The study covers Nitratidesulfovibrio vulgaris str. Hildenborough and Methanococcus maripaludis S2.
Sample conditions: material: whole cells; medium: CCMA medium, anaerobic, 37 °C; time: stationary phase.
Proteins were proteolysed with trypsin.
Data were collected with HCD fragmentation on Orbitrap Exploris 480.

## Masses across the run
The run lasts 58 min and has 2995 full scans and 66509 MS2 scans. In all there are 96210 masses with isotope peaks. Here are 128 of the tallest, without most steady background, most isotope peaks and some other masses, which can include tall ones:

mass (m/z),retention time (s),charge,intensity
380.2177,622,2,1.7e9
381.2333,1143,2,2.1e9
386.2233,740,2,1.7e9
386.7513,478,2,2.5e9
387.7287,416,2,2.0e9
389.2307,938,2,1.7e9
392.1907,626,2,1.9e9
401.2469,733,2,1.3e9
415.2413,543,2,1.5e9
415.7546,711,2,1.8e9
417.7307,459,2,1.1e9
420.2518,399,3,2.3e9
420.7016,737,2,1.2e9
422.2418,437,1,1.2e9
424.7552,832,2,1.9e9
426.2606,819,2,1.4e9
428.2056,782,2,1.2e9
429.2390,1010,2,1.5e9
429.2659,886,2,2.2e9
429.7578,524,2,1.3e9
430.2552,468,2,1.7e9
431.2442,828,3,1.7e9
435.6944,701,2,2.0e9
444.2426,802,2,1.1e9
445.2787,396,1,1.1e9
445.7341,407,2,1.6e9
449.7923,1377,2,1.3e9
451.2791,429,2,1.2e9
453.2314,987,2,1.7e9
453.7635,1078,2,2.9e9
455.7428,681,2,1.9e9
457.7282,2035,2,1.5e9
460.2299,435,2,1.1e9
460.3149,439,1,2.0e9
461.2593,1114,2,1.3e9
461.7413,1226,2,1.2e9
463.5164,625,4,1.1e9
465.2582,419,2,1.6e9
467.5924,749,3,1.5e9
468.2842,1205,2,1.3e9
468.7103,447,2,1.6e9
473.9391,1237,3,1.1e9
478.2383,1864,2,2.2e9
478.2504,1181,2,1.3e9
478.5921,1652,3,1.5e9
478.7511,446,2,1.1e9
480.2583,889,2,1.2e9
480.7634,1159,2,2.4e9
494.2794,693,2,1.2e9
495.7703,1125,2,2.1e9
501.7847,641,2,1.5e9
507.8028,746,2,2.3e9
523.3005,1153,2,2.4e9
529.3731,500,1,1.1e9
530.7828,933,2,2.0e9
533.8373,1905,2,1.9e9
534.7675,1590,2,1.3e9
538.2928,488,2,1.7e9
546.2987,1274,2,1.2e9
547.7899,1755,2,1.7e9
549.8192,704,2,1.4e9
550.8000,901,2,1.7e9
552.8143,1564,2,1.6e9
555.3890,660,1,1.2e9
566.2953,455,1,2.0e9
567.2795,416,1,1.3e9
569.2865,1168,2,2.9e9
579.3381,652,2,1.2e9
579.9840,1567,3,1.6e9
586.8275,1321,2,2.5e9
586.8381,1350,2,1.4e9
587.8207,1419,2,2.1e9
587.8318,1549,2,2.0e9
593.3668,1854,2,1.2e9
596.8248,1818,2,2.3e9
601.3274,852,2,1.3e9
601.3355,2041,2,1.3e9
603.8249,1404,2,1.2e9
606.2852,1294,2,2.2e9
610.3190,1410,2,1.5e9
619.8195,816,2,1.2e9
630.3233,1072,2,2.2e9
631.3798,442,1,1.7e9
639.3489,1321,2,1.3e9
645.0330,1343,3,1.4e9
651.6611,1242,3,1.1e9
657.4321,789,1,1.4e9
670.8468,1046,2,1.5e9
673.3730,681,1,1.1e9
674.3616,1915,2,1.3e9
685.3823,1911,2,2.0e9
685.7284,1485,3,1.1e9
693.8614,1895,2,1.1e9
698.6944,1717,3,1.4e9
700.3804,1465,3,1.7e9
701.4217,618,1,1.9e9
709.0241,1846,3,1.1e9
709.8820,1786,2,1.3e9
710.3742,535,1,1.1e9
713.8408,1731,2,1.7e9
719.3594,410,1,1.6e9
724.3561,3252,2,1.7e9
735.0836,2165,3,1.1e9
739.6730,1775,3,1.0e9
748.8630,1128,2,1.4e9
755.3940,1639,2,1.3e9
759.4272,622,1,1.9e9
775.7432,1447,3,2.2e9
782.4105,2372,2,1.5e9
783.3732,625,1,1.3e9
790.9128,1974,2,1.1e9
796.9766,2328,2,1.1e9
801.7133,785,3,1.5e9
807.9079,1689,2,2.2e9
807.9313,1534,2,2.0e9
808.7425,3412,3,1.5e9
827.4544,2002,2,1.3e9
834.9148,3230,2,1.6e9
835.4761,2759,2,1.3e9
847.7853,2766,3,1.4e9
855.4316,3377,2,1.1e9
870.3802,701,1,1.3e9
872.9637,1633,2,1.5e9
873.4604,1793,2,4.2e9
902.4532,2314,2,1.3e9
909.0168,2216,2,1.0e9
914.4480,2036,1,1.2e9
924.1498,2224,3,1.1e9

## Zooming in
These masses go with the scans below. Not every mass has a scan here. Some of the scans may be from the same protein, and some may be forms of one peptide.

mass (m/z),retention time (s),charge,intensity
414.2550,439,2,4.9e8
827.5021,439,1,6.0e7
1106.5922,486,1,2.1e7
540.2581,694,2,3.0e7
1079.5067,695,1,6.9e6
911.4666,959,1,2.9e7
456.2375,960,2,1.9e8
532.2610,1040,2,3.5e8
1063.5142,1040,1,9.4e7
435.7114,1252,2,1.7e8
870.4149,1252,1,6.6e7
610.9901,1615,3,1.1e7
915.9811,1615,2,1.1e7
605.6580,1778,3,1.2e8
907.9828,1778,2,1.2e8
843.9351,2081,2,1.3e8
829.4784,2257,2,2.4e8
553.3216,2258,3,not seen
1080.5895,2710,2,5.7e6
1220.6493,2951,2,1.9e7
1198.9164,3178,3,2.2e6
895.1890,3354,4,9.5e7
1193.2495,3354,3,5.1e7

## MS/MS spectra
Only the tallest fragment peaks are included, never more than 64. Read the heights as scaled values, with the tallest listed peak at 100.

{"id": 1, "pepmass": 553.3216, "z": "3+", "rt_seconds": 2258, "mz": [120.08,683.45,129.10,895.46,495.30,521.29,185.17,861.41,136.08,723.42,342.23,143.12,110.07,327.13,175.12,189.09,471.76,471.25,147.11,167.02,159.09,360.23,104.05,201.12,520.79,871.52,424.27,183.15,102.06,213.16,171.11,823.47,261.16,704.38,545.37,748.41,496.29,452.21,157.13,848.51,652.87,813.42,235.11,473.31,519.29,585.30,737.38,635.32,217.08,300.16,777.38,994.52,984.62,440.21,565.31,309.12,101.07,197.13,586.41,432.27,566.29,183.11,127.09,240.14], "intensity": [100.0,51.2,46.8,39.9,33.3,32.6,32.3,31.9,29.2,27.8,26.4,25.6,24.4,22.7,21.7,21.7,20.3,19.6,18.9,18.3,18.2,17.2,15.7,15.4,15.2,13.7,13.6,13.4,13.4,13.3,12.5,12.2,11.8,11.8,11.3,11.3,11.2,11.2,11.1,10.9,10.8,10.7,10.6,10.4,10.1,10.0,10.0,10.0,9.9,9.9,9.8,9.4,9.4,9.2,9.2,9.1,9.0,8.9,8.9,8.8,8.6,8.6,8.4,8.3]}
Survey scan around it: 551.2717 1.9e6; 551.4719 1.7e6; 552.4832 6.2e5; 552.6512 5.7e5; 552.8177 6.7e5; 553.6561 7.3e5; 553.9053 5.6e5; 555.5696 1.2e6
Call: SEGLTSVLSTPLIVGGK
Match probability: 0.99
Protein: GAF domain protein (DVU_0566, Q72EL2, Nitratidesulfovibrio vulgaris)
What each peak is: 102.06 (imm. E) | 129.10 (y1-H2O+) | 147.11 (y1+) | 189.09 (a2+) | 217.08 (b2+) | 261.16 (y3+) | 342.23 (y7++) | 360.23 (y4+) | 473.31 (y5+) | 683.45 (y7+) | 871.52 (y9+) | 984.62 (y10+)

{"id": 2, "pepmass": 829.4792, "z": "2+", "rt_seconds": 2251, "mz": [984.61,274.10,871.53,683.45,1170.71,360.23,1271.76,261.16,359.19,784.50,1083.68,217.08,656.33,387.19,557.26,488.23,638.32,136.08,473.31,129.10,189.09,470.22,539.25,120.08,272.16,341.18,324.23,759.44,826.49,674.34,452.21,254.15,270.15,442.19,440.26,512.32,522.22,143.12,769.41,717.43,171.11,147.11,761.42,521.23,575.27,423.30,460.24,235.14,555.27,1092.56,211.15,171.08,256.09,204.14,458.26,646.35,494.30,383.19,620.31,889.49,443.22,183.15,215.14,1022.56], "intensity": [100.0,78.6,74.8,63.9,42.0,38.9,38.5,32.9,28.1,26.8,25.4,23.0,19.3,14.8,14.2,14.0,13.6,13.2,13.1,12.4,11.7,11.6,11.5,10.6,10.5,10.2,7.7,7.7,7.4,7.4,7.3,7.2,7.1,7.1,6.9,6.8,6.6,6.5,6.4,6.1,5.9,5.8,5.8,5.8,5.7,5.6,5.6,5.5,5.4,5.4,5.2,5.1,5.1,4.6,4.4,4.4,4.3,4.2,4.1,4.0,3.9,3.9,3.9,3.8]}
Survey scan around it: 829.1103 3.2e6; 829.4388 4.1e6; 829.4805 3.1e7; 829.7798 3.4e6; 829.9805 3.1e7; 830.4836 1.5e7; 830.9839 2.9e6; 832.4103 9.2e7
Same neutral mass as scan 1, in a different charge state and at about the same time. Recurring here: scan 1's b2+, y1+, y3+, y4+, y5+, y7+, y9+ and y10+.
Call: SEGLTSVLSTPLIVGGK
Match probability: 0.99
Protein: GAF domain protein (DVU_0566, Q72EL2, Nitratidesulfovibrio vulgaris)
What each peak is: 129.10 (y1-H2O+) | 143.12 (GL-CO internal) | 147.11 (y1+) | 171.11 (GL internal) | 183.15 (PL-CO internal) | 189.09 (a2+) | 204.14 (y2+) | 211.15 (PL internal) | 215.14 (LT internal) | 217.08 (b2+) | 254.15 (GLT-H2O internal) | 256.09 (b3-H2O+) | 261.16 (y3+) | 272.16 (GLT internal) | 274.10 (b3+) | 324.23 (PLI internal) | 359.19 (a4+) | 360.23 (y4+) | 387.19 (b4+) | 423.30 (PLIV internal) | 460.24 (a5+) | 473.31 (y5+) | 488.23 (b5+) | 557.26 (b6-H2O+) | 575.27 (b6+) | 646.35 (a7+) | 656.33 (b7-H2O+) | 674.34 (b7+) | 683.45 (y7+) | 769.41 (b8-H2O+) | 784.50 (y8+) | 871.53 (y9+) | 984.61 (y10+) | 1083.68 (y11+) | 1170.71 (y12+) | 1271.76 (y13+)

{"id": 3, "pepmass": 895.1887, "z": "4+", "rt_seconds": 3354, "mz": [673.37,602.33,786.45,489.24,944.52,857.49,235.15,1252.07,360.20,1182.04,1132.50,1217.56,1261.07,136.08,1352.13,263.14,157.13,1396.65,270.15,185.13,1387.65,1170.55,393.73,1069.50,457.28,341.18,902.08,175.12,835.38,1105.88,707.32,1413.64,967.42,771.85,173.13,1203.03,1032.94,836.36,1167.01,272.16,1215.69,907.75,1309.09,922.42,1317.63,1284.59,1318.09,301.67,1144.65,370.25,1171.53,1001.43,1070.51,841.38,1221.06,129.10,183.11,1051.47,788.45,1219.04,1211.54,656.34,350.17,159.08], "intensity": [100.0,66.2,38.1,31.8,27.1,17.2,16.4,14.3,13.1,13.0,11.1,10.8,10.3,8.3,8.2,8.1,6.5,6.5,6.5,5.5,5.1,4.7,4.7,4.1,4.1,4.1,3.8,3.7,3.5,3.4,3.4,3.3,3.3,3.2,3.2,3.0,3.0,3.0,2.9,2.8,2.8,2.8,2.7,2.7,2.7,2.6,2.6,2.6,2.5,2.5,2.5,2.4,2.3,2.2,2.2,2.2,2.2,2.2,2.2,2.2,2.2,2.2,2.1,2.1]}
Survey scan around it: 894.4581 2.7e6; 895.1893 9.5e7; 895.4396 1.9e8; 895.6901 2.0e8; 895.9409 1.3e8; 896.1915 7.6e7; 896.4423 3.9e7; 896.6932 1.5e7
Call: VYSATERDFTNEEEDFMKAVASISAIAIENAR
Match probability: 0.99
Protein: GAF domain protein (DVU_0566, Q72EL2, Nitratidesulfovibrio vulgaris)
What each peak is: 136.08 (imm. Y) | 157.13 (AI-CO internal) | 159.08 (SA internal) | 175.12 (y1+) | 185.13 (AI internal) | 235.15 (a2+) | 263.14 (b2+) | 272.16 (ASI internal) | 301.67 (y5++) | 350.17 (b3+) | 360.20 (y3+) | 370.25 (KAVA internal) | 393.73 (y7++) | 489.24 (y4+) | 602.33 (y5+) | 656.34 (y6-NH3+) | 673.37 (y6+) | 707.32 (b12++) | 771.85 (b13++) | 786.45 (y7+) | 836.36 (b14++) | 857.49 (y8+) | 907.75 (b24+++) | 922.42 (b8+) | 944.52 (y9+) | 967.42 (b16++) | 1032.94 (b17++) | 1069.50 (b9+) | 1105.88 (y30+++) | 1132.50 (b19++) | 1144.65 (y11+) | 1170.55 (b10+) | 1182.04 (b20++) | 1215.69 (y12+) | 1217.56 (b21++) | 1252.07 (b22-H2O++) | 1261.07 (b22++) | 1284.59 (b11+) | 1309.09 (b23-NH3++) | 1352.13 (b24-H2O++) | 1387.65 (b25-H2O++) | 1396.65 (b25++) | 1413.64 (b12+)

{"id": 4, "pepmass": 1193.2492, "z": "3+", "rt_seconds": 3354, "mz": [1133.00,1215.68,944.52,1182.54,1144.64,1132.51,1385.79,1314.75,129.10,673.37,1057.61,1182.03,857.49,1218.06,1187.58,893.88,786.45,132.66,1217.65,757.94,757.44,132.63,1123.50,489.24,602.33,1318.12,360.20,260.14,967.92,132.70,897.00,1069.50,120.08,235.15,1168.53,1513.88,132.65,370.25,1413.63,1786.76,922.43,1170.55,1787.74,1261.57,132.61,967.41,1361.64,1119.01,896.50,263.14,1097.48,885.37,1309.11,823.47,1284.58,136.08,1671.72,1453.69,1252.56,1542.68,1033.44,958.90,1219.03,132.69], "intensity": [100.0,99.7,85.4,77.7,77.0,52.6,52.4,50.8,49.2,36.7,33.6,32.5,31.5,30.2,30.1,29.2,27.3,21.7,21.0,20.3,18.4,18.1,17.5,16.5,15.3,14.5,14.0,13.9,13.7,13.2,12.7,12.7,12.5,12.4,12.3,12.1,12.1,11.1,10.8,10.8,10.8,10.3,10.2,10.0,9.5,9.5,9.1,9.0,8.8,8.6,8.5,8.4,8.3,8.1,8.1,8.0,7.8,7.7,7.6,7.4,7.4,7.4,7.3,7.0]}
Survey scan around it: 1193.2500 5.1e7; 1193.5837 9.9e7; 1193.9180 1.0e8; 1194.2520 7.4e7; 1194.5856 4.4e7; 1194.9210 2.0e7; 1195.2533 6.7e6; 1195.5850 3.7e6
The same neutral mass as scan 3, at another charge and at about the same time. The peaks in common include that scan's y4+, y5+, y6+, y7+, y8+, y9+, y11+ and y12+.
Call: VYSATERDFTNEEEDFMKAVASISAIAIENAR
Match probability: 0.99
Protein: GAF domain protein (DVU_0566, Q72EL2, Nitratidesulfovibrio vulgaris)
What each peak is: 120.08 (imm. F) | 136.08 (imm. Y) | 235.15 (a2+) | 260.14 (MK internal) | 263.14 (b2+) | 360.20 (y3+) | 370.25 (KAVA internal) | 489.24 (y4+) | 602.33 (y5+) | 673.37 (y6+) | 757.44 (y15++) | 757.94 (y15++ isotope) | 786.45 (y7+) | 857.49 (y8+) | 885.37 (b15-NH3++) | 893.88 (b15++) | 896.50 (y17++) | 897.00 (y17++ isotope) | 922.43 (b8+) | 944.52 (y9+) | 958.90 (b16-NH3++) | 967.41 (b16++) | 967.92 (b16++ isotope) | 1057.61 (y10+) | 1069.50 (b9+) | 1123.50 (b19-H2O++) | 1132.51 (b19++) | 1133.00 (b19++ isotope) | 1144.64 (y11+) | 1170.55 (b10+) | 1182.03 (b20++) | 1182.54 (b20++ isotope) | 1187.58 (p-NH3+++) | 1215.68 (y12+) | 1252.56 (b22-NH3++) | 1284.58 (b11+) | 1309.11 (b23-NH3++) | 1314.75 (y13+) | 1385.79 (y14+) | 1413.63 (b12+) | 1513.88 (y15+) | 1542.68 (b13+) | 1671.72 (b14+) | 1786.76 (b15+)

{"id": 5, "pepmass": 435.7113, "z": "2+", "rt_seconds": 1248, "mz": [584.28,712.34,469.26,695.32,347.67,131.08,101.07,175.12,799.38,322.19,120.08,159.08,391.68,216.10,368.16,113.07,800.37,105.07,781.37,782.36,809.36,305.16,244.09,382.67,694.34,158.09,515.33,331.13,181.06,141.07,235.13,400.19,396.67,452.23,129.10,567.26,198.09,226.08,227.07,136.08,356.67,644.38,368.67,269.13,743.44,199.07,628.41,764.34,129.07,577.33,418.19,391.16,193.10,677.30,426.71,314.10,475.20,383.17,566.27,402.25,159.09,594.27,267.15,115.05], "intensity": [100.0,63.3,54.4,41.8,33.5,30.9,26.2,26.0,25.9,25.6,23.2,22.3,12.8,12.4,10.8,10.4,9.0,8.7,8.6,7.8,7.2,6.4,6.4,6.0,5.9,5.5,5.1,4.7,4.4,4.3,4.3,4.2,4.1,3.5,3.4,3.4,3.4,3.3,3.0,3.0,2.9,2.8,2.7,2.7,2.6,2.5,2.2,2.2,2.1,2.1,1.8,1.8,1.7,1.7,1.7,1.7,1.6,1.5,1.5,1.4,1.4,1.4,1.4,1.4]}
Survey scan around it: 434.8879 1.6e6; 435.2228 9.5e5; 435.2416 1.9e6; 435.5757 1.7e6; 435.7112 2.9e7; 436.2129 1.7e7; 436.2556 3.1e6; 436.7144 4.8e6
Call: ASQDFFR
Match probability: 0.99
Protein: GAF domain protein (DVU_0566, Q72EL2, Nitratidesulfovibrio vulgaris)
What each peak is: 101.07 (imm. Q) | 120.08 (imm. F) | 131.08 (a2+) | 141.07 (b2-H2O+) | 158.09 (y1-NH3+) | 159.08 (b2+) | 175.12 (y1+) | 198.09 (SQ-H2O internal) | 216.10 (SQ internal) | 269.13 (b3-H2O+) | 305.16 (y2-NH3+) | 322.19 (y2+) | 331.13 (SQD internal) | 347.67 (y5-H2O++) | 356.67 (y5++) | 391.16 (QDF internal) | 391.68 (y6-NH3++) | 400.19 (y6++) | 426.71 (p-H2O++) | 452.23 (y3-NH3+) | 469.26 (y3+) | 566.27 (y4-H2O+) | 567.26 (y4-NH3+) | 584.28 (y4+) | 694.34 (y5-H2O+) | 695.32 (y5-NH3+) | 712.34 (y5+) | 781.37 (y6-H2O+) | 799.38 (y6+)
Probable second peptide in the scan: AGDLVALGR, charge 2, m/z 436.26; its peaks: 129.07 (b2+) | 244.09 (b3+) | 515.33 (y5+) | 628.41 (y6+) | 743.44 (y7+)

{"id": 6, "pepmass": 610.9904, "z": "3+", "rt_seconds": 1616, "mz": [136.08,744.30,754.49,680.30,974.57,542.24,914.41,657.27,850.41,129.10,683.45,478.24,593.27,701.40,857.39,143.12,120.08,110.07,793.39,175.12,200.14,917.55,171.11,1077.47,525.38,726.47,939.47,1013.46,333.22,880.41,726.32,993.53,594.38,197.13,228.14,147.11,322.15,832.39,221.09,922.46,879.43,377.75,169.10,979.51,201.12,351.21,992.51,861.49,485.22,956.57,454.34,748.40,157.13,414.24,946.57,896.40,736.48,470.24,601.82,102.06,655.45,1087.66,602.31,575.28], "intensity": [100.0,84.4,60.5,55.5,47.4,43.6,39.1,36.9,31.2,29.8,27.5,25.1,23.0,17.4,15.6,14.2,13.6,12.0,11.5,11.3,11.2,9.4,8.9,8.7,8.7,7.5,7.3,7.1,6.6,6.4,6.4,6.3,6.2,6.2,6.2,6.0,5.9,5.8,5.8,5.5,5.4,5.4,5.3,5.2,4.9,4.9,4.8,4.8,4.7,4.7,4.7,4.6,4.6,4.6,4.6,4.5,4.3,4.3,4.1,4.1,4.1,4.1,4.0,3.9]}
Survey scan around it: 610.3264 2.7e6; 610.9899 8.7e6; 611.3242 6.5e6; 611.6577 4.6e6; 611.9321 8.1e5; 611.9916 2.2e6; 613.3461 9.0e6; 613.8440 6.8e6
Call: KVLLASAAYGLSDGYM[Oxidation]R
Match probability: 0.99
Protein: GAF domain protein (DVU_0566, Q72EL2, Nitratidesulfovibrio vulgaris)
What each peak is: 136.08 (imm. Y) | 143.12 (GL-CO internal) | 171.11 (GL internal) | 175.12 (y1+) | 201.12 (LS internal) | 221.09 (YG internal) | 322.15 (y2+) | 333.22 (b7-H2O++) | 377.75 (b8++) | 454.34 (b4+) | 478.24 (y4-CH4SO+) | 485.22 (y3+) | 525.38 (b5+) | 542.24 (y4+) | 593.27 (y5-CH4SO+) | 655.45 (a7+) | 657.27 (y5+) | 680.30 (y13-H2O++) | 683.45 (b7+) | 736.48 (b8-H2O+) | 744.30 (y6+) | 754.49 (b8+) | 793.39 (y15-H2O++) | 850.41 (y8-CH4SO+) | 857.39 (y7+) | 896.40 (y8-H2O+) | 914.41 (y8+) | 917.55 (b9+) | 946.57 (a10+) | 974.57 (b10+) | 1077.47 (y9+) | 1087.66 (b11+)

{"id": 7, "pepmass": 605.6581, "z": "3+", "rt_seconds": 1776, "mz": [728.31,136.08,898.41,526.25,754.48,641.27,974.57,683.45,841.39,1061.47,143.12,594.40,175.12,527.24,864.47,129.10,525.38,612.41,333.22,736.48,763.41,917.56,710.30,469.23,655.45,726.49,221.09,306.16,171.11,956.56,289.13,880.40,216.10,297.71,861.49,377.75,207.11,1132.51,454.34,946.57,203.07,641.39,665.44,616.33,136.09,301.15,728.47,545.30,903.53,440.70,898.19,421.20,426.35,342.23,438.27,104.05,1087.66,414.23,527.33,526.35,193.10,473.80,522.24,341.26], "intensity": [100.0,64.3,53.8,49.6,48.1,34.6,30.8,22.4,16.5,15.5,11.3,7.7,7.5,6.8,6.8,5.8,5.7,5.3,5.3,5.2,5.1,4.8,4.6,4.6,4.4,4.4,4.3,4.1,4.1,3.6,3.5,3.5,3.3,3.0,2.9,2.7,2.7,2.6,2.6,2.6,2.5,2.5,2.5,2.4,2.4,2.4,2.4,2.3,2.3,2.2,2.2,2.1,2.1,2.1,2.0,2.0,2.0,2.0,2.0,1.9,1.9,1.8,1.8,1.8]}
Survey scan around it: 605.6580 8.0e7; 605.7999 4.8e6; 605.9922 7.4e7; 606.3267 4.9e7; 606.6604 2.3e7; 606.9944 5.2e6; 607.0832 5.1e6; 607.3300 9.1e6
Compared with scan 6, this peptide measures about 16.00 Da lighter. The peaks in common include scan 6's b4+, b5+, b7+, b8+, b8++, b10+, b11+ and y1+. Shifted by that mass: that scan's y2+ to 306.16, y3+ to 469.23, y4+ to 526.25, y5+ to 641.27, y6+ to 728.31.
Call: KVLLASAAYGLSDGYMR
Match probability: 0.99
Protein: GAF domain protein (DVU_0566, Q72EL2, Nitratidesulfovibrio vulgaris)
What each peak is: 104.05 (imm. M) | 136.08 (imm. Y) | 143.12 (GL-CO internal) | 171.11 (GL internal) | 175.12 (y1+) | 193.10 (YG-CO internal) | 203.07 (SD internal) | 221.09 (YG internal) | 289.13 (y2-NH3+) | 297.71 (b6-H2O++) | 301.15 (ASAA internal) | 306.16 (y2+) | 333.22 (b7-H2O++) | 341.26 (b3+) | 342.23 (b7++) | 377.75 (b8++) | 421.20 (y7++) | 426.35 (a4+) | 440.70 (y8-H2O++) | 454.34 (b4+) | 469.23 (y3+) | 522.24 (y9-H2O++) | 525.38 (b5+) | 526.25 (y4+) | 594.40 (b6-H2O+) | 612.41 (b6+) | 641.27 (y5+) | 655.45 (a7+) | 665.44 (b7-H2O+) | 683.45 (b7+) | 710.30 (y6-H2O+) | 726.49 (a8+) | 728.31 (y6+) | 736.48 (b8-H2O+) | 754.48 (b8+) | 841.39 (y7+) | 880.40 (y8-H2O+) | 898.41 (y8+) | 946.57 (a10+) | 956.56 (b10-H2O+) | 974.57 (b10+) | 1061.47 (y9+) | 1087.66 (b11+) | 1132.51 (y10+)

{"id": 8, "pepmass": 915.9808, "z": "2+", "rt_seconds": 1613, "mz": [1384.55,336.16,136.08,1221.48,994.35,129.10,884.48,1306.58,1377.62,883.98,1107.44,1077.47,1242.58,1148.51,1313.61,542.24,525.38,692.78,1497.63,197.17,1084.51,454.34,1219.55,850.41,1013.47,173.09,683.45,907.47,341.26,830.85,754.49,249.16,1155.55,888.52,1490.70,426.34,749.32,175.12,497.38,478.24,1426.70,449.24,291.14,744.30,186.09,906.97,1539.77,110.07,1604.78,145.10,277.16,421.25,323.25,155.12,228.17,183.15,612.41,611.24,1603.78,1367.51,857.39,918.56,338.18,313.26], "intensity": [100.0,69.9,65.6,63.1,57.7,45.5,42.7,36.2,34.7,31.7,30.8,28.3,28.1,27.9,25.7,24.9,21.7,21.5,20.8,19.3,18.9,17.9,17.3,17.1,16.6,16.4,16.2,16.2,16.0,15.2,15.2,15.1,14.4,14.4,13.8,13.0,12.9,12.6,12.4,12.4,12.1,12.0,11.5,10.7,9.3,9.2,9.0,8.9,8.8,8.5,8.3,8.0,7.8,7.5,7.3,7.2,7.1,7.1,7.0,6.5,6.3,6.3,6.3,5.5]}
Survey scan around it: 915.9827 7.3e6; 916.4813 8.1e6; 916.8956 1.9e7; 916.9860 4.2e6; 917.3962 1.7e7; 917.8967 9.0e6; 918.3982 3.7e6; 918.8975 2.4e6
The same neutral mass as scan 6, in a different charge state and at about the same time. Shared peaks include that scan's b5+, b7+, b8+, y1+, y4+, y6+, y7+ and y9+.
Call: KVLLASAAYGLSDGYM[Oxidation]R
Match probability: 0.99
Protein: GAF domain protein (DVU_0566, Q72EL2, Nitratidesulfovibrio vulgaris)
What each peak is: 136.08 (imm. Y) | 175.12 (y1+) | 228.17 (b2+) | 313.26 (a3+) | 323.25 (b3-H2O+) | 341.26 (b3+) | 426.34 (a4+) | 454.34 (b4+) | 478.24 (y4-CH4SO+) | 497.38 (a5+) | 525.38 (b5+) | 542.24 (y4+) | 612.41 (b6+) | 683.45 (b7+) | 744.30 (y6+) | 754.49 (b8+) | 850.41 (y8-CH4SO+) | 857.39 (y7+) | 883.98 (p-CH4SO++) | 884.48 (p-CH4SO++ isotope) | 906.97 (p-H2O++) | 907.47 (p-NH3++) | 1013.47 (y9-CH4SO+) | 1077.47 (y9+) | 1084.51 (y10-CH4SO+) | 1148.51 (y10+) | 1155.55 (y11-CH4SO+) | 1219.55 (y11+) | 1242.58 (y12-CH4SO+) | 1306.58 (y12+) | 1313.61 (y13-CH4SO+) | 1377.62 (y13+) | 1426.70 (y14-CH4SO+) | 1490.70 (y14+) | 1603.78 (y15+) | 1604.78 (y15+ isotope)

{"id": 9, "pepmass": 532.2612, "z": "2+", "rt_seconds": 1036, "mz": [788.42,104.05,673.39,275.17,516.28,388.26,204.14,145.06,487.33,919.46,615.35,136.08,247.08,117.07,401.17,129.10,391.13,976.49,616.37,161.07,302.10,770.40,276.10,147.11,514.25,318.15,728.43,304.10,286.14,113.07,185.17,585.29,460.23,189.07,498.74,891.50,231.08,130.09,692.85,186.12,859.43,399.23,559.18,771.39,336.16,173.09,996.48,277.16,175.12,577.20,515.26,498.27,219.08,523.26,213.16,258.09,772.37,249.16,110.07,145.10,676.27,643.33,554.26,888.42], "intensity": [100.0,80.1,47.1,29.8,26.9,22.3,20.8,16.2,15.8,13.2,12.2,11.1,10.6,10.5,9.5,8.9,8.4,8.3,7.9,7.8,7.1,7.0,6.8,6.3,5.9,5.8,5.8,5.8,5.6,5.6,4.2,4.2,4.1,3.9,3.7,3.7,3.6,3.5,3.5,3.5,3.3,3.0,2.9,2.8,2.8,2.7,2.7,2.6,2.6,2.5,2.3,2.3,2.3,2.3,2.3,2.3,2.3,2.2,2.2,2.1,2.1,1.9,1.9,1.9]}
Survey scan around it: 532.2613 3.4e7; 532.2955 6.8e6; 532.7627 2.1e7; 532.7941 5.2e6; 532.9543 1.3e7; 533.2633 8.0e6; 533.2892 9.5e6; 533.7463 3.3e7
Call: SGMDGEVLAGK
Match probability: 0.99
Protein: GAF domain protein (DVU_0566, Q72EL2, Nitratidesulfovibrio vulgaris)
What each peak is: 104.05 (imm. M) | 117.07 (a2+) | 129.10 (y1-H2O+) | 130.09 (y1-NH3+) | 145.06 (b2+) | 147.11 (y1+) | 161.07 (GM-CO internal) | 185.17 (VL-CO internal) | 186.12 (y2-H2O+) | 189.07 (GM internal) | 204.14 (y2+) | 213.16 (VL internal) | 219.08 (MD-CO internal) | 247.08 (MD internal) | 258.09 (b3-H2O+) | 275.17 (y3+) | 276.10 (b3+) | 286.14 (GEV internal) | 302.10 (DGE internal) | 304.10 (GMD internal) | 388.26 (y4+) | 391.13 (b4+) | 399.23 (GEVL internal) | 401.17 (DGEV internal) | 460.23 (y9++) | 487.33 (y5+) | 523.26 (p-H2O++) | 559.18 (b6-H2O+) | 577.20 (b6+) | 616.37 (y6+) | 673.39 (y7+) | 676.27 (b7+) | 770.40 (y8-H2O+) | 771.39 (y8-NH3+) | 788.42 (y8+) | 919.46 (y9+) | 976.49 (y10+)
Probable second peptide in the scan: ATYLVPGGGTK, charge 2, m/z 532.30; its peaks: 173.09 (b2+) | 336.16 (b3+) | 516.28 (y6+) | 615.35 (y7+) | 728.43 (y8+) | 891.50 (y9+)

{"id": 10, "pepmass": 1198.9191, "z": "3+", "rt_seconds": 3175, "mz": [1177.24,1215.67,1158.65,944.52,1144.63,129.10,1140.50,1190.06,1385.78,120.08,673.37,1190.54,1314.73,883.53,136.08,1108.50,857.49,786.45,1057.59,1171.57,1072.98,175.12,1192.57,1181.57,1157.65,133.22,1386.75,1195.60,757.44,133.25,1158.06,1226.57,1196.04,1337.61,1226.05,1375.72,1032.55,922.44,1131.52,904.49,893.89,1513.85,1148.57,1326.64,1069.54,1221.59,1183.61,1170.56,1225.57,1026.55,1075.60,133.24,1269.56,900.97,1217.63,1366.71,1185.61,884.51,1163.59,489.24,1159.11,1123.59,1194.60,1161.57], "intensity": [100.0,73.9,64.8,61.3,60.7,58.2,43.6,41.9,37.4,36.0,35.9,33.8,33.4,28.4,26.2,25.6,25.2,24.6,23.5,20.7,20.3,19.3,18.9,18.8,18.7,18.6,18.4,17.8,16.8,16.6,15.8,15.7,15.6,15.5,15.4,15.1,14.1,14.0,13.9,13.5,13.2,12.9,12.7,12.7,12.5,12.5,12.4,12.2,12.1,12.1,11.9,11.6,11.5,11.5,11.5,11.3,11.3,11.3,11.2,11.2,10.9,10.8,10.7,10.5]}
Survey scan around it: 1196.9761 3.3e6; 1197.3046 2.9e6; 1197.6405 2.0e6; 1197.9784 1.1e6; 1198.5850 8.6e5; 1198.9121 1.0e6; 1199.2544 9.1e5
Call: VYSATERDFTNEEEDFM[Oxidation]KAVASISAIAIENAR with an M+1 precursor
Match probability: 0.85
Lower-ranked matches: VYSATERDFTN[Deamidated]EEEDFM[Oxidation]KAVASISAIAIENAR (0.05)
Deamidation and a 13C precursor both add about 1 Da.
Protein: GAF domain protein (DVU_0566, Q72EL2, Nitratidesulfovibrio vulgaris)
What each peak is (top candidate): 120.08 (imm. F) | 136.08 (imm. Y) | 175.12 (y1+) | 489.24 (y4+) | 673.37 (y6+) | 757.44 (y15++) | 786.45 (y7+) | 857.49 (y8+) | 893.89 (b15++) | 904.49 (y17++) | 922.44 (b8+) | 944.52 (y9+) | 1057.59 (y10+) | 1140.50 (b19++) | 1144.63 (y11+) | 1170.56 (b10+) | 1171.57 (b10+ isotope) | 1177.24 (p-CH4SO+++) | 1192.57 (p-H2O+++) | 1215.67 (y12+) | 1225.57 (b21++) | 1314.73 (y13+) | 1385.78 (y14+) | 1513.85 (y15+)

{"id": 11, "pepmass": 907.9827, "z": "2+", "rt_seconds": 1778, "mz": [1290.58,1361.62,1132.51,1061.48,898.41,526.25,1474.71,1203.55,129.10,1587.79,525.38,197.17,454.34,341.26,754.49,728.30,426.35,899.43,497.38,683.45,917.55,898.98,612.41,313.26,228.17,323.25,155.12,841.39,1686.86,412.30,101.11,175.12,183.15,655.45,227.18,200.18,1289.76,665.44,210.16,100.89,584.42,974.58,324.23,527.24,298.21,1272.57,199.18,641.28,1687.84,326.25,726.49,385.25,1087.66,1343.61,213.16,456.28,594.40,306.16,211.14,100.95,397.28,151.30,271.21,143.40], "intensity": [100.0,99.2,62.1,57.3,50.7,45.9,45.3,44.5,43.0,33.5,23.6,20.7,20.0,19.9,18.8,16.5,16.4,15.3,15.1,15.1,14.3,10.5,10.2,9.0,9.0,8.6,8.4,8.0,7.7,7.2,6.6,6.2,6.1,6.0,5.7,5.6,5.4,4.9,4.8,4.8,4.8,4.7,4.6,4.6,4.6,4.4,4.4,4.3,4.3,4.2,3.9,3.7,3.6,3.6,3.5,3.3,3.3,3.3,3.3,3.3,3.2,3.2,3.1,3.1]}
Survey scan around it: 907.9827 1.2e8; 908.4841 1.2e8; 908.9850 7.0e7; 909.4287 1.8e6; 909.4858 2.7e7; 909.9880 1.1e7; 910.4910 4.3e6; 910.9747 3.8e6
Same neutral mass as scan 7, in a different charge state and at about the same time. Recurring here: that scan's y2+, y4+, y5+, y6+, y7+, y8+, y9+ and y10+.
Call: KVLLASAAYGLSDGYMR
Match probability: 0.99
Protein: GAF domain protein (DVU_0566, Q72EL2, Nitratidesulfovibrio vulgaris)
What each peak is: 101.11 (a1+) | 175.12 (y1+) | 199.18 (LL-CO internal) | 200.18 (a2+) | 210.16 (b2-H2O+) | 211.14 (b2-NH3+) | 213.16 (VL internal) | 227.18 (LL internal) | 228.17 (b2+) | 298.21 (LLA internal) | 306.16 (y2+) | 313.26 (a3+) | 323.25 (b3-H2O+) | 324.23 (b3-NH3+) | 326.25 (VLL internal) | 341.26 (b3+) | 385.25 (LLAS internal) | 397.28 (VLLA internal) | 426.35 (a4+) | 454.34 (b4+) | 497.38 (a5+) | 525.38 (b5+) | 526.25 (y4+) | 584.42 (a6+) | 594.40 (b6-H2O+) | 612.41 (b6+) | 641.28 (y5+) | 655.45 (a7+) | 665.44 (b7-H2O+) | 683.45 (b7+) | 726.49 (a8+) | 728.30 (y6+) | 754.49 (b8+) | 841.39 (y7+) | 898.41 (y8+) | 898.98 (p-H2O++) | 917.55 (b9+) | 974.58 (b10+) | 1061.48 (y9+) | 1087.66 (b11+) | 1132.51 (y10+) | 1203.55 (y11+) | 1272.57 (y12-H2O+) | 1290.58 (y12+) | 1343.61 (y13-H2O+) | 1361.62 (y13+) | 1474.71 (y14+) | 1587.79 (y15+) | 1686.86 (y16+)

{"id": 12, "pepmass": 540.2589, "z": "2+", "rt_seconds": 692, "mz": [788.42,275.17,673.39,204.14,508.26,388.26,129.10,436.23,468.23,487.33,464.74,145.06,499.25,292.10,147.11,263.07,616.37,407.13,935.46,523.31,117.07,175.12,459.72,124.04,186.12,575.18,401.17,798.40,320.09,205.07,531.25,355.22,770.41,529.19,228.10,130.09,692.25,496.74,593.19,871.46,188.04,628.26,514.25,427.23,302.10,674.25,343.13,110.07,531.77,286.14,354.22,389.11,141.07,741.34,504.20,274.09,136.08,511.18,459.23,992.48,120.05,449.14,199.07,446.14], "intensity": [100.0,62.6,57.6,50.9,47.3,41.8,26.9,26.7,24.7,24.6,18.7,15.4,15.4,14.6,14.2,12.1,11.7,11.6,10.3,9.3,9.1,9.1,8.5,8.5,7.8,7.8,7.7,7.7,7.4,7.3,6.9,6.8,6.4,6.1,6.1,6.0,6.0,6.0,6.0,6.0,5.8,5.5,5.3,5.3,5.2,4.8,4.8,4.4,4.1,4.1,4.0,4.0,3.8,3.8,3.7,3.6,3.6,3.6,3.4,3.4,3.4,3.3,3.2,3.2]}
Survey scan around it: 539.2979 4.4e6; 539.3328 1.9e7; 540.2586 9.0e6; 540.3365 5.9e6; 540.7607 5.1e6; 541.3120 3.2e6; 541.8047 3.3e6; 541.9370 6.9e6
Compared with scan 9, the neutral mass is about 16.00 Da heavier. The peaks in common include scan 9's y1+, y2+, y3+, y4+, y5+, y6+, y7+ and y8+. Moved by the same mass, divided by the ion's charge: that scan's b3+ to 292.10, b4+ to 407.13, b6+ to 593.19, y9+ to 935.46, y9++ to 468.23.
Call: SGM[Oxidation]DGEVLAGK
Match probability: 0.99
Protein: GAF domain protein (DVU_0566, Q72EL2, Nitratidesulfovibrio vulgaris)
What each peak is: 117.07 (a2+) | 129.10 (y1-H2O+) | 130.09 (y1-NH3+) | 145.06 (b2+) | 147.11 (y1+) | 186.12 (y2-H2O+) | 204.14 (y2+) | 205.07 (GM[Oxidation] internal) | 228.10 (b3-CH4SO+) | 263.07 (M[Oxidation]D internal) | 274.09 (b3-H2O+) | 275.17 (y3+) | 286.14 (GEV internal) | 292.10 (b3+) | 302.10 (DGE internal) | 320.09 (GM[Oxidation]D internal) | 343.13 (b4-CH4SO+) | 388.26 (y4+) | 389.11 (b4-H2O+) | 401.17 (DGEV internal) | 407.13 (b4+) | 436.23 (y9-CH4SO++) | 446.14 (b5-H2O+) | 449.14 (M[Oxidation]DGE internal) | 459.23 (y9-H2O++) | 459.72 (y9-NH3++) | 464.74 (y10-CH4SO++) | 468.23 (y9++) | 487.33 (y5+) | 496.74 (y10++) | 508.26 (p-CH4SO++) | 529.19 (b6-CH4SO+) | 531.25 (p-H2O++) | 575.18 (b6-H2O+) | 593.19 (b6+) | 616.37 (y6+) | 628.26 (b7-CH4SO+) | 673.39 (y7+) | 674.25 (b7-H2O+) | 741.34 (b8-CH4SO+) | 770.41 (y8-H2O+) | 788.42 (y8+) | 871.46 (y9-CH4SO+) | 935.46 (y9+) | 992.48 (y10+)

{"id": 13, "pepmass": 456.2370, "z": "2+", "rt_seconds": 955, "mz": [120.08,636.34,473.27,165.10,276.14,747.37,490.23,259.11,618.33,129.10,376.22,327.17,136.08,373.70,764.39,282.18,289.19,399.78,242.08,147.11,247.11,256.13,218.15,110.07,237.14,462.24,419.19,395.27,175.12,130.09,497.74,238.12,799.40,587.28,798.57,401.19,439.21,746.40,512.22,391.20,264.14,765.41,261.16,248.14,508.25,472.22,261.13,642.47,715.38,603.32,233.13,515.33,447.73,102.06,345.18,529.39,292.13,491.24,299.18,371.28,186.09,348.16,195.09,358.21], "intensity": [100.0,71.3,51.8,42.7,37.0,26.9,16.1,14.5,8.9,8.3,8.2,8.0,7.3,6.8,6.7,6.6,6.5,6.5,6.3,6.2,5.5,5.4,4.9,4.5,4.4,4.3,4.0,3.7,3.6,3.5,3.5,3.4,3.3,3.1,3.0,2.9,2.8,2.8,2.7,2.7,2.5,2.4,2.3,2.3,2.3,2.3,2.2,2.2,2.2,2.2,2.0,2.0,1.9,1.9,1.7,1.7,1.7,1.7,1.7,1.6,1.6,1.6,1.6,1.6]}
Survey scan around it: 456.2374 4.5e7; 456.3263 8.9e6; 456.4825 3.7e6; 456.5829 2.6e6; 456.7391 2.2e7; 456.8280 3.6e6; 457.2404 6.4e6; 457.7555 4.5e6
Call: FQYPSAAK
Match probability: 0.99
Protein: GAF domain protein (DVU_0566, Q72EL2, Nitratidesulfovibrio vulgaris)
What each peak is: 120.08 (imm. F) | 129.10 (y1-H2O+) | 130.09 (y1-NH3+) | 136.08 (imm. Y) | 147.11 (y1+) | 218.15 (y2+) | 233.13 (YP-CO internal) | 237.14 (y5++) | 238.12 (PSA-H2O internal) | 248.14 (a2+) | 256.13 (PSA internal) | 259.11 (b2-NH3+) | 261.13 (YP internal) | 264.14 (QY-CO internal) | 276.14 (b2+) | 289.19 (y3+) | 292.13 (QY internal) | 327.17 (PSAA internal) | 348.16 (YPS internal) | 358.21 (y4-H2O+) | 373.70 (y7-H2O++) | 376.22 (y4+) | 419.19 (YPSA internal) | 473.27 (y5+) | 618.33 (y6-H2O+) | 636.34 (y6+) | 747.37 (y7-NH3+) | 764.39 (y7+)

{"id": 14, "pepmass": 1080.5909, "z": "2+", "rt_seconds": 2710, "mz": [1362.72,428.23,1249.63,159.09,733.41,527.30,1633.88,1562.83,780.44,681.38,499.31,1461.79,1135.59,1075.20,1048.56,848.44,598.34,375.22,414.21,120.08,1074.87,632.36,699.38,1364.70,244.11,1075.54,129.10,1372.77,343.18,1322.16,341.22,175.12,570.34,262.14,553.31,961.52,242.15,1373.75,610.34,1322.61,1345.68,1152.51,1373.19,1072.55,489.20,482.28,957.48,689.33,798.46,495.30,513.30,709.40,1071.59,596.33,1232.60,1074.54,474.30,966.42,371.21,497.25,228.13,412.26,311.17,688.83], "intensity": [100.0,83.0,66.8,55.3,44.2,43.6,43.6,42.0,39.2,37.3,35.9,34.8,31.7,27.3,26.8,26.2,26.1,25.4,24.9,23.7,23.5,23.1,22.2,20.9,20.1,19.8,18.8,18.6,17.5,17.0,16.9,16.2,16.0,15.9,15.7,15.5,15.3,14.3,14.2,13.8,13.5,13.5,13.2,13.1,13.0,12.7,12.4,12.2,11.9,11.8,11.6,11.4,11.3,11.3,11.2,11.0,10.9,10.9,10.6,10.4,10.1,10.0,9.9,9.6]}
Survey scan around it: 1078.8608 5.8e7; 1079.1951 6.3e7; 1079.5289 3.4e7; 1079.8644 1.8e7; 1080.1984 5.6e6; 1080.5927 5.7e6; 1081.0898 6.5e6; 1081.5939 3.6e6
Call: ALWGVATVINSSLDTGTVLDK
Match probability: 0.99
Protein: GAF domain protein (DVU_0566, Q72EL2, Nitratidesulfovibrio vulgaris)
What each peak is: 129.10 (y1-H2O+) | 159.09 (imm. W) | 228.13 (IN internal) | 244.11 (WG internal) | 262.14 (y2+) | 343.18 (WGV internal) | 371.21 (b3+) | 375.22 (y3+) | 414.21 (WGVA internal) | 428.23 (b4+) | 474.30 (y4+) | 499.31 (a5+) | 527.30 (b5+) | 570.34 (a6+) | 598.34 (b6+) | 632.36 (y6+) | 681.38 (b7-H2O+) | 699.38 (b7+) | 733.41 (y7+) | 780.44 (b8-H2O+) | 798.46 (b8+) | 848.44 (y8+) | 961.52 (y9+) | 1048.56 (y10+) | 1071.59 (p-H2O++) | 1135.59 (y11+) | 1232.60 (y12-NH3+) | 1249.63 (y12+) | 1345.68 (y13-NH3+) | 1362.72 (y13+) | 1461.79 (y14+) | 1562.83 (y15+) | 1633.88 (y16+)

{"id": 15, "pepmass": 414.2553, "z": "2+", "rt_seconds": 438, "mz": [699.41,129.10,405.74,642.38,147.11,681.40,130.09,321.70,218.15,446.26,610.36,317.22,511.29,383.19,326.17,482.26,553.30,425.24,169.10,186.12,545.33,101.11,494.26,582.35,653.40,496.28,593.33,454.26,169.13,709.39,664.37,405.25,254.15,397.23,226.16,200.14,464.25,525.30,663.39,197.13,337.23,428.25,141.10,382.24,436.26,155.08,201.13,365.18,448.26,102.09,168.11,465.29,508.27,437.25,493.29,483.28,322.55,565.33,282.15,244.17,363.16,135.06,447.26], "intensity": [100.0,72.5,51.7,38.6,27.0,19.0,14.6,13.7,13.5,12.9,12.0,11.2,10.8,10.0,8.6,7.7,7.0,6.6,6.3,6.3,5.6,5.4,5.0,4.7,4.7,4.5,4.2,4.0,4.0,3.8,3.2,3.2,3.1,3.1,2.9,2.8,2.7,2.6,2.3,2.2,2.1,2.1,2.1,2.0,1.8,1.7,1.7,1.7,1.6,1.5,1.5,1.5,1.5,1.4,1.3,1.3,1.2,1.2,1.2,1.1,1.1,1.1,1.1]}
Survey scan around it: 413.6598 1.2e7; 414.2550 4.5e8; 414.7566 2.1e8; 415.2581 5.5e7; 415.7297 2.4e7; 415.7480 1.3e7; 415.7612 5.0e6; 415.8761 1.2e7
Call: KGPVEVAK
Match probability: 0.99
Protein: GAF domain protein (DVU_0566, Q72EL2, Nitratidesulfovibrio vulgaris)
What each peak is: 101.11 (a1+) | 129.10 (y1-H2O+) | 130.09 (y1-NH3+) | 147.11 (y1+) | 155.08 (GP internal) | 168.11 (b2-H2O+) | 169.10 (b2-NH3+) | 169.13 (PV-CO internal) | 186.12 (b2+) | 197.13 (PV internal) | 200.14 (y2-H2O+) | 201.13 (y2-NH3+) | 218.15 (y2+) | 254.15 (GPV internal) | 317.22 (y3+) | 321.70 (y6++) | 326.17 (PVE internal) | 382.24 (b4+) | 383.19 (GPVE internal) | 405.25 (p-H2O++) | 405.74 (p-NH3++) | 425.24 (PVEV internal) | 428.25 (y4-H2O+) | 446.26 (y4+) | 494.26 (b5-NH3+) | 496.28 (PVEVA internal) | 511.29 (b5+) | 545.33 (y5+) | 593.33 (b6-NH3+) | 610.36 (b6+) | 642.38 (y6+) | 653.40 (a7+) | 663.39 (b7-H2O+) | 664.37 (b7-NH3+) | 681.40 (b7+) | 699.41 (y7+)

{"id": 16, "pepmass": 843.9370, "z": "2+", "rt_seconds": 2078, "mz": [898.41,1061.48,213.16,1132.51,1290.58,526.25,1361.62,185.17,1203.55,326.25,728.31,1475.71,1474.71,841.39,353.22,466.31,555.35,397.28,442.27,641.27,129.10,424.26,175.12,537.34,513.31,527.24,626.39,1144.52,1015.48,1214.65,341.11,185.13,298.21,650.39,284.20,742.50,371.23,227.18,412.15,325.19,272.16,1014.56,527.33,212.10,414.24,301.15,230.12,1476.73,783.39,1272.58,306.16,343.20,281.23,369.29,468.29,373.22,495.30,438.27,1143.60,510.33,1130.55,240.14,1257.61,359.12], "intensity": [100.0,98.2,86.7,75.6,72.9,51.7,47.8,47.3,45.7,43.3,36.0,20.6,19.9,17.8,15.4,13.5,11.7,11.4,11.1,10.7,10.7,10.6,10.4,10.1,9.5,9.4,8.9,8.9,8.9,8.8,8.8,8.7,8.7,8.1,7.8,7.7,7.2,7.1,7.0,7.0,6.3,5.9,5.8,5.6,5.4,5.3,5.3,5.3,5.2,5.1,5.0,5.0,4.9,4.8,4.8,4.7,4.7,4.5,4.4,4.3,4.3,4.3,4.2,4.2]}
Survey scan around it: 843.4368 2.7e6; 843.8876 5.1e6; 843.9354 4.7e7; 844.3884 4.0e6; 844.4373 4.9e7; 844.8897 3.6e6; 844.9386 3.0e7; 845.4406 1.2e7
Relative to scan 11, this peptide measures about 128.09 Da lighter. The peaks in common include scan 11's y7+, y8+, y9+, y10+, y11+, y12+, y13+ and y14+. Moved by the same mass: scan 11's b3+ to 213.16 (b2+ here), b4+ to 326.25 (b3+ here), b5+ to 397.28 (b4+ here), b7+ to 555.35 (b6+ here), b8+ to 626.39 (b7+ here).
Call: VLLASAAYGLSDGYMR
Match probability: 0.99
Protein: GAF domain protein (DVU_0566, Q72EL2, Nitratidesulfovibrio vulgaris)
What each peak is: 175.12 (y1+) | 185.17 (a2+) | 212.10 (ASA-H2O internal) | 213.16 (b2+) | 227.18 (LL internal) | 230.12 (ASA internal) | 272.16 (LAS internal) | 298.21 (LLA internal) | 301.15 (ASAA internal) | 306.16 (y2+) | 326.25 (b3+) | 343.20 (LASA internal) | 369.29 (a4+) | 397.28 (b4+) | 466.31 (b5-H2O+) | 526.25 (y4+) | 537.34 (b6-H2O+) | 555.35 (b6+) | 626.39 (b7+) | 641.27 (y5+) | 728.31 (y6+) | 841.39 (y7+) | 898.41 (y8+) | 1061.48 (y9+) | 1132.51 (y10+) | 1143.60 (b12-H2O+) | 1203.55 (y11+) | 1272.58 (y12-H2O+) | 1290.58 (y12+) | 1361.62 (y13+) | 1474.71 (y14+) | 1475.71 (y14+ isotope)

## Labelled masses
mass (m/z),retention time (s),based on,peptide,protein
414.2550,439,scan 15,KGPVEVAK,GAF domain protein (Q72EL2)
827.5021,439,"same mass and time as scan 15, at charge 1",KGPVEVAK,GAF domain protein (Q72EL2)
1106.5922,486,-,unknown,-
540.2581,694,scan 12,SGM[Oxidation]DGEVLAGK,GAF domain protein (Q72EL2)
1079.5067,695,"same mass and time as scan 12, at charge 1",SGM[Oxidation]DGEVLAGK,GAF domain protein (Q72EL2)
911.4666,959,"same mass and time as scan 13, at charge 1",FQYPSAAK,GAF domain protein (Q72EL2)
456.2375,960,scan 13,FQYPSAAK,GAF domain protein (Q72EL2)
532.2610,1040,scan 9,SGMDGEVLAGK,GAF domain protein (Q72EL2)
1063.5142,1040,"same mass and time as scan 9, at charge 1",SGMDGEVLAGK,GAF domain protein (Q72EL2)
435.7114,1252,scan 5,ASQDFFR,GAF domain protein (Q72EL2)
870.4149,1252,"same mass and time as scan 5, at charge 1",ASQDFFR,GAF domain protein (Q72EL2)
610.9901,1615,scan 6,KVLLASAAYGLSDGYM[Oxidation]R,GAF domain protein (Q72EL2)
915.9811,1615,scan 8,KVLLASAAYGLSDGYM[Oxidation]R,GAF domain protein (Q72EL2)
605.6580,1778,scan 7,KVLLASAAYGLSDGYMR,GAF domain protein (Q72EL2)
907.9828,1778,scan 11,KVLLASAAYGLSDGYMR,GAF domain protein (Q72EL2)
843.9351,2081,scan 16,VLLASAAYGLSDGYMR,GAF domain protein (Q72EL2)
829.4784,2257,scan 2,SEGLTSVLSTPLIVGGK,GAF domain protein (Q72EL2)
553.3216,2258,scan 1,SEGLTSVLSTPLIVGGK,GAF domain protein (Q72EL2)
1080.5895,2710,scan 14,ALWGVATVINSSLDTGTVLDK,GAF domain protein (Q72EL2)
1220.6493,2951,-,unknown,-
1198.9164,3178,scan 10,VYSATERDFTNEEEDFM[Oxidation]KAVASISAIAIENAR with an M+1 precursor,GAF domain protein (Q72EL2)
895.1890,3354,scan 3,VYSATERDFTNEEEDFMKAVASISAIAIENAR,GAF domain protein (Q72EL2)
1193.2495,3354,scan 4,VYSATERDFTNEEEDFMKAVASISAIAIENAR,GAF domain protein (Q72EL2)

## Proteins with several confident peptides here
- Scans 1, 2, 3, 4, 5, 6, 7, 8, 9, 10, 11, 12, 13, 14, 15 and 16: 9 peptides of GAF domain protein (DVU_0566, Q72EL2, Nitratidesulfovibrio vulgaris). These scans cover residues 2-29, 53-88, 101-125 and 132-163 of its 185 residues.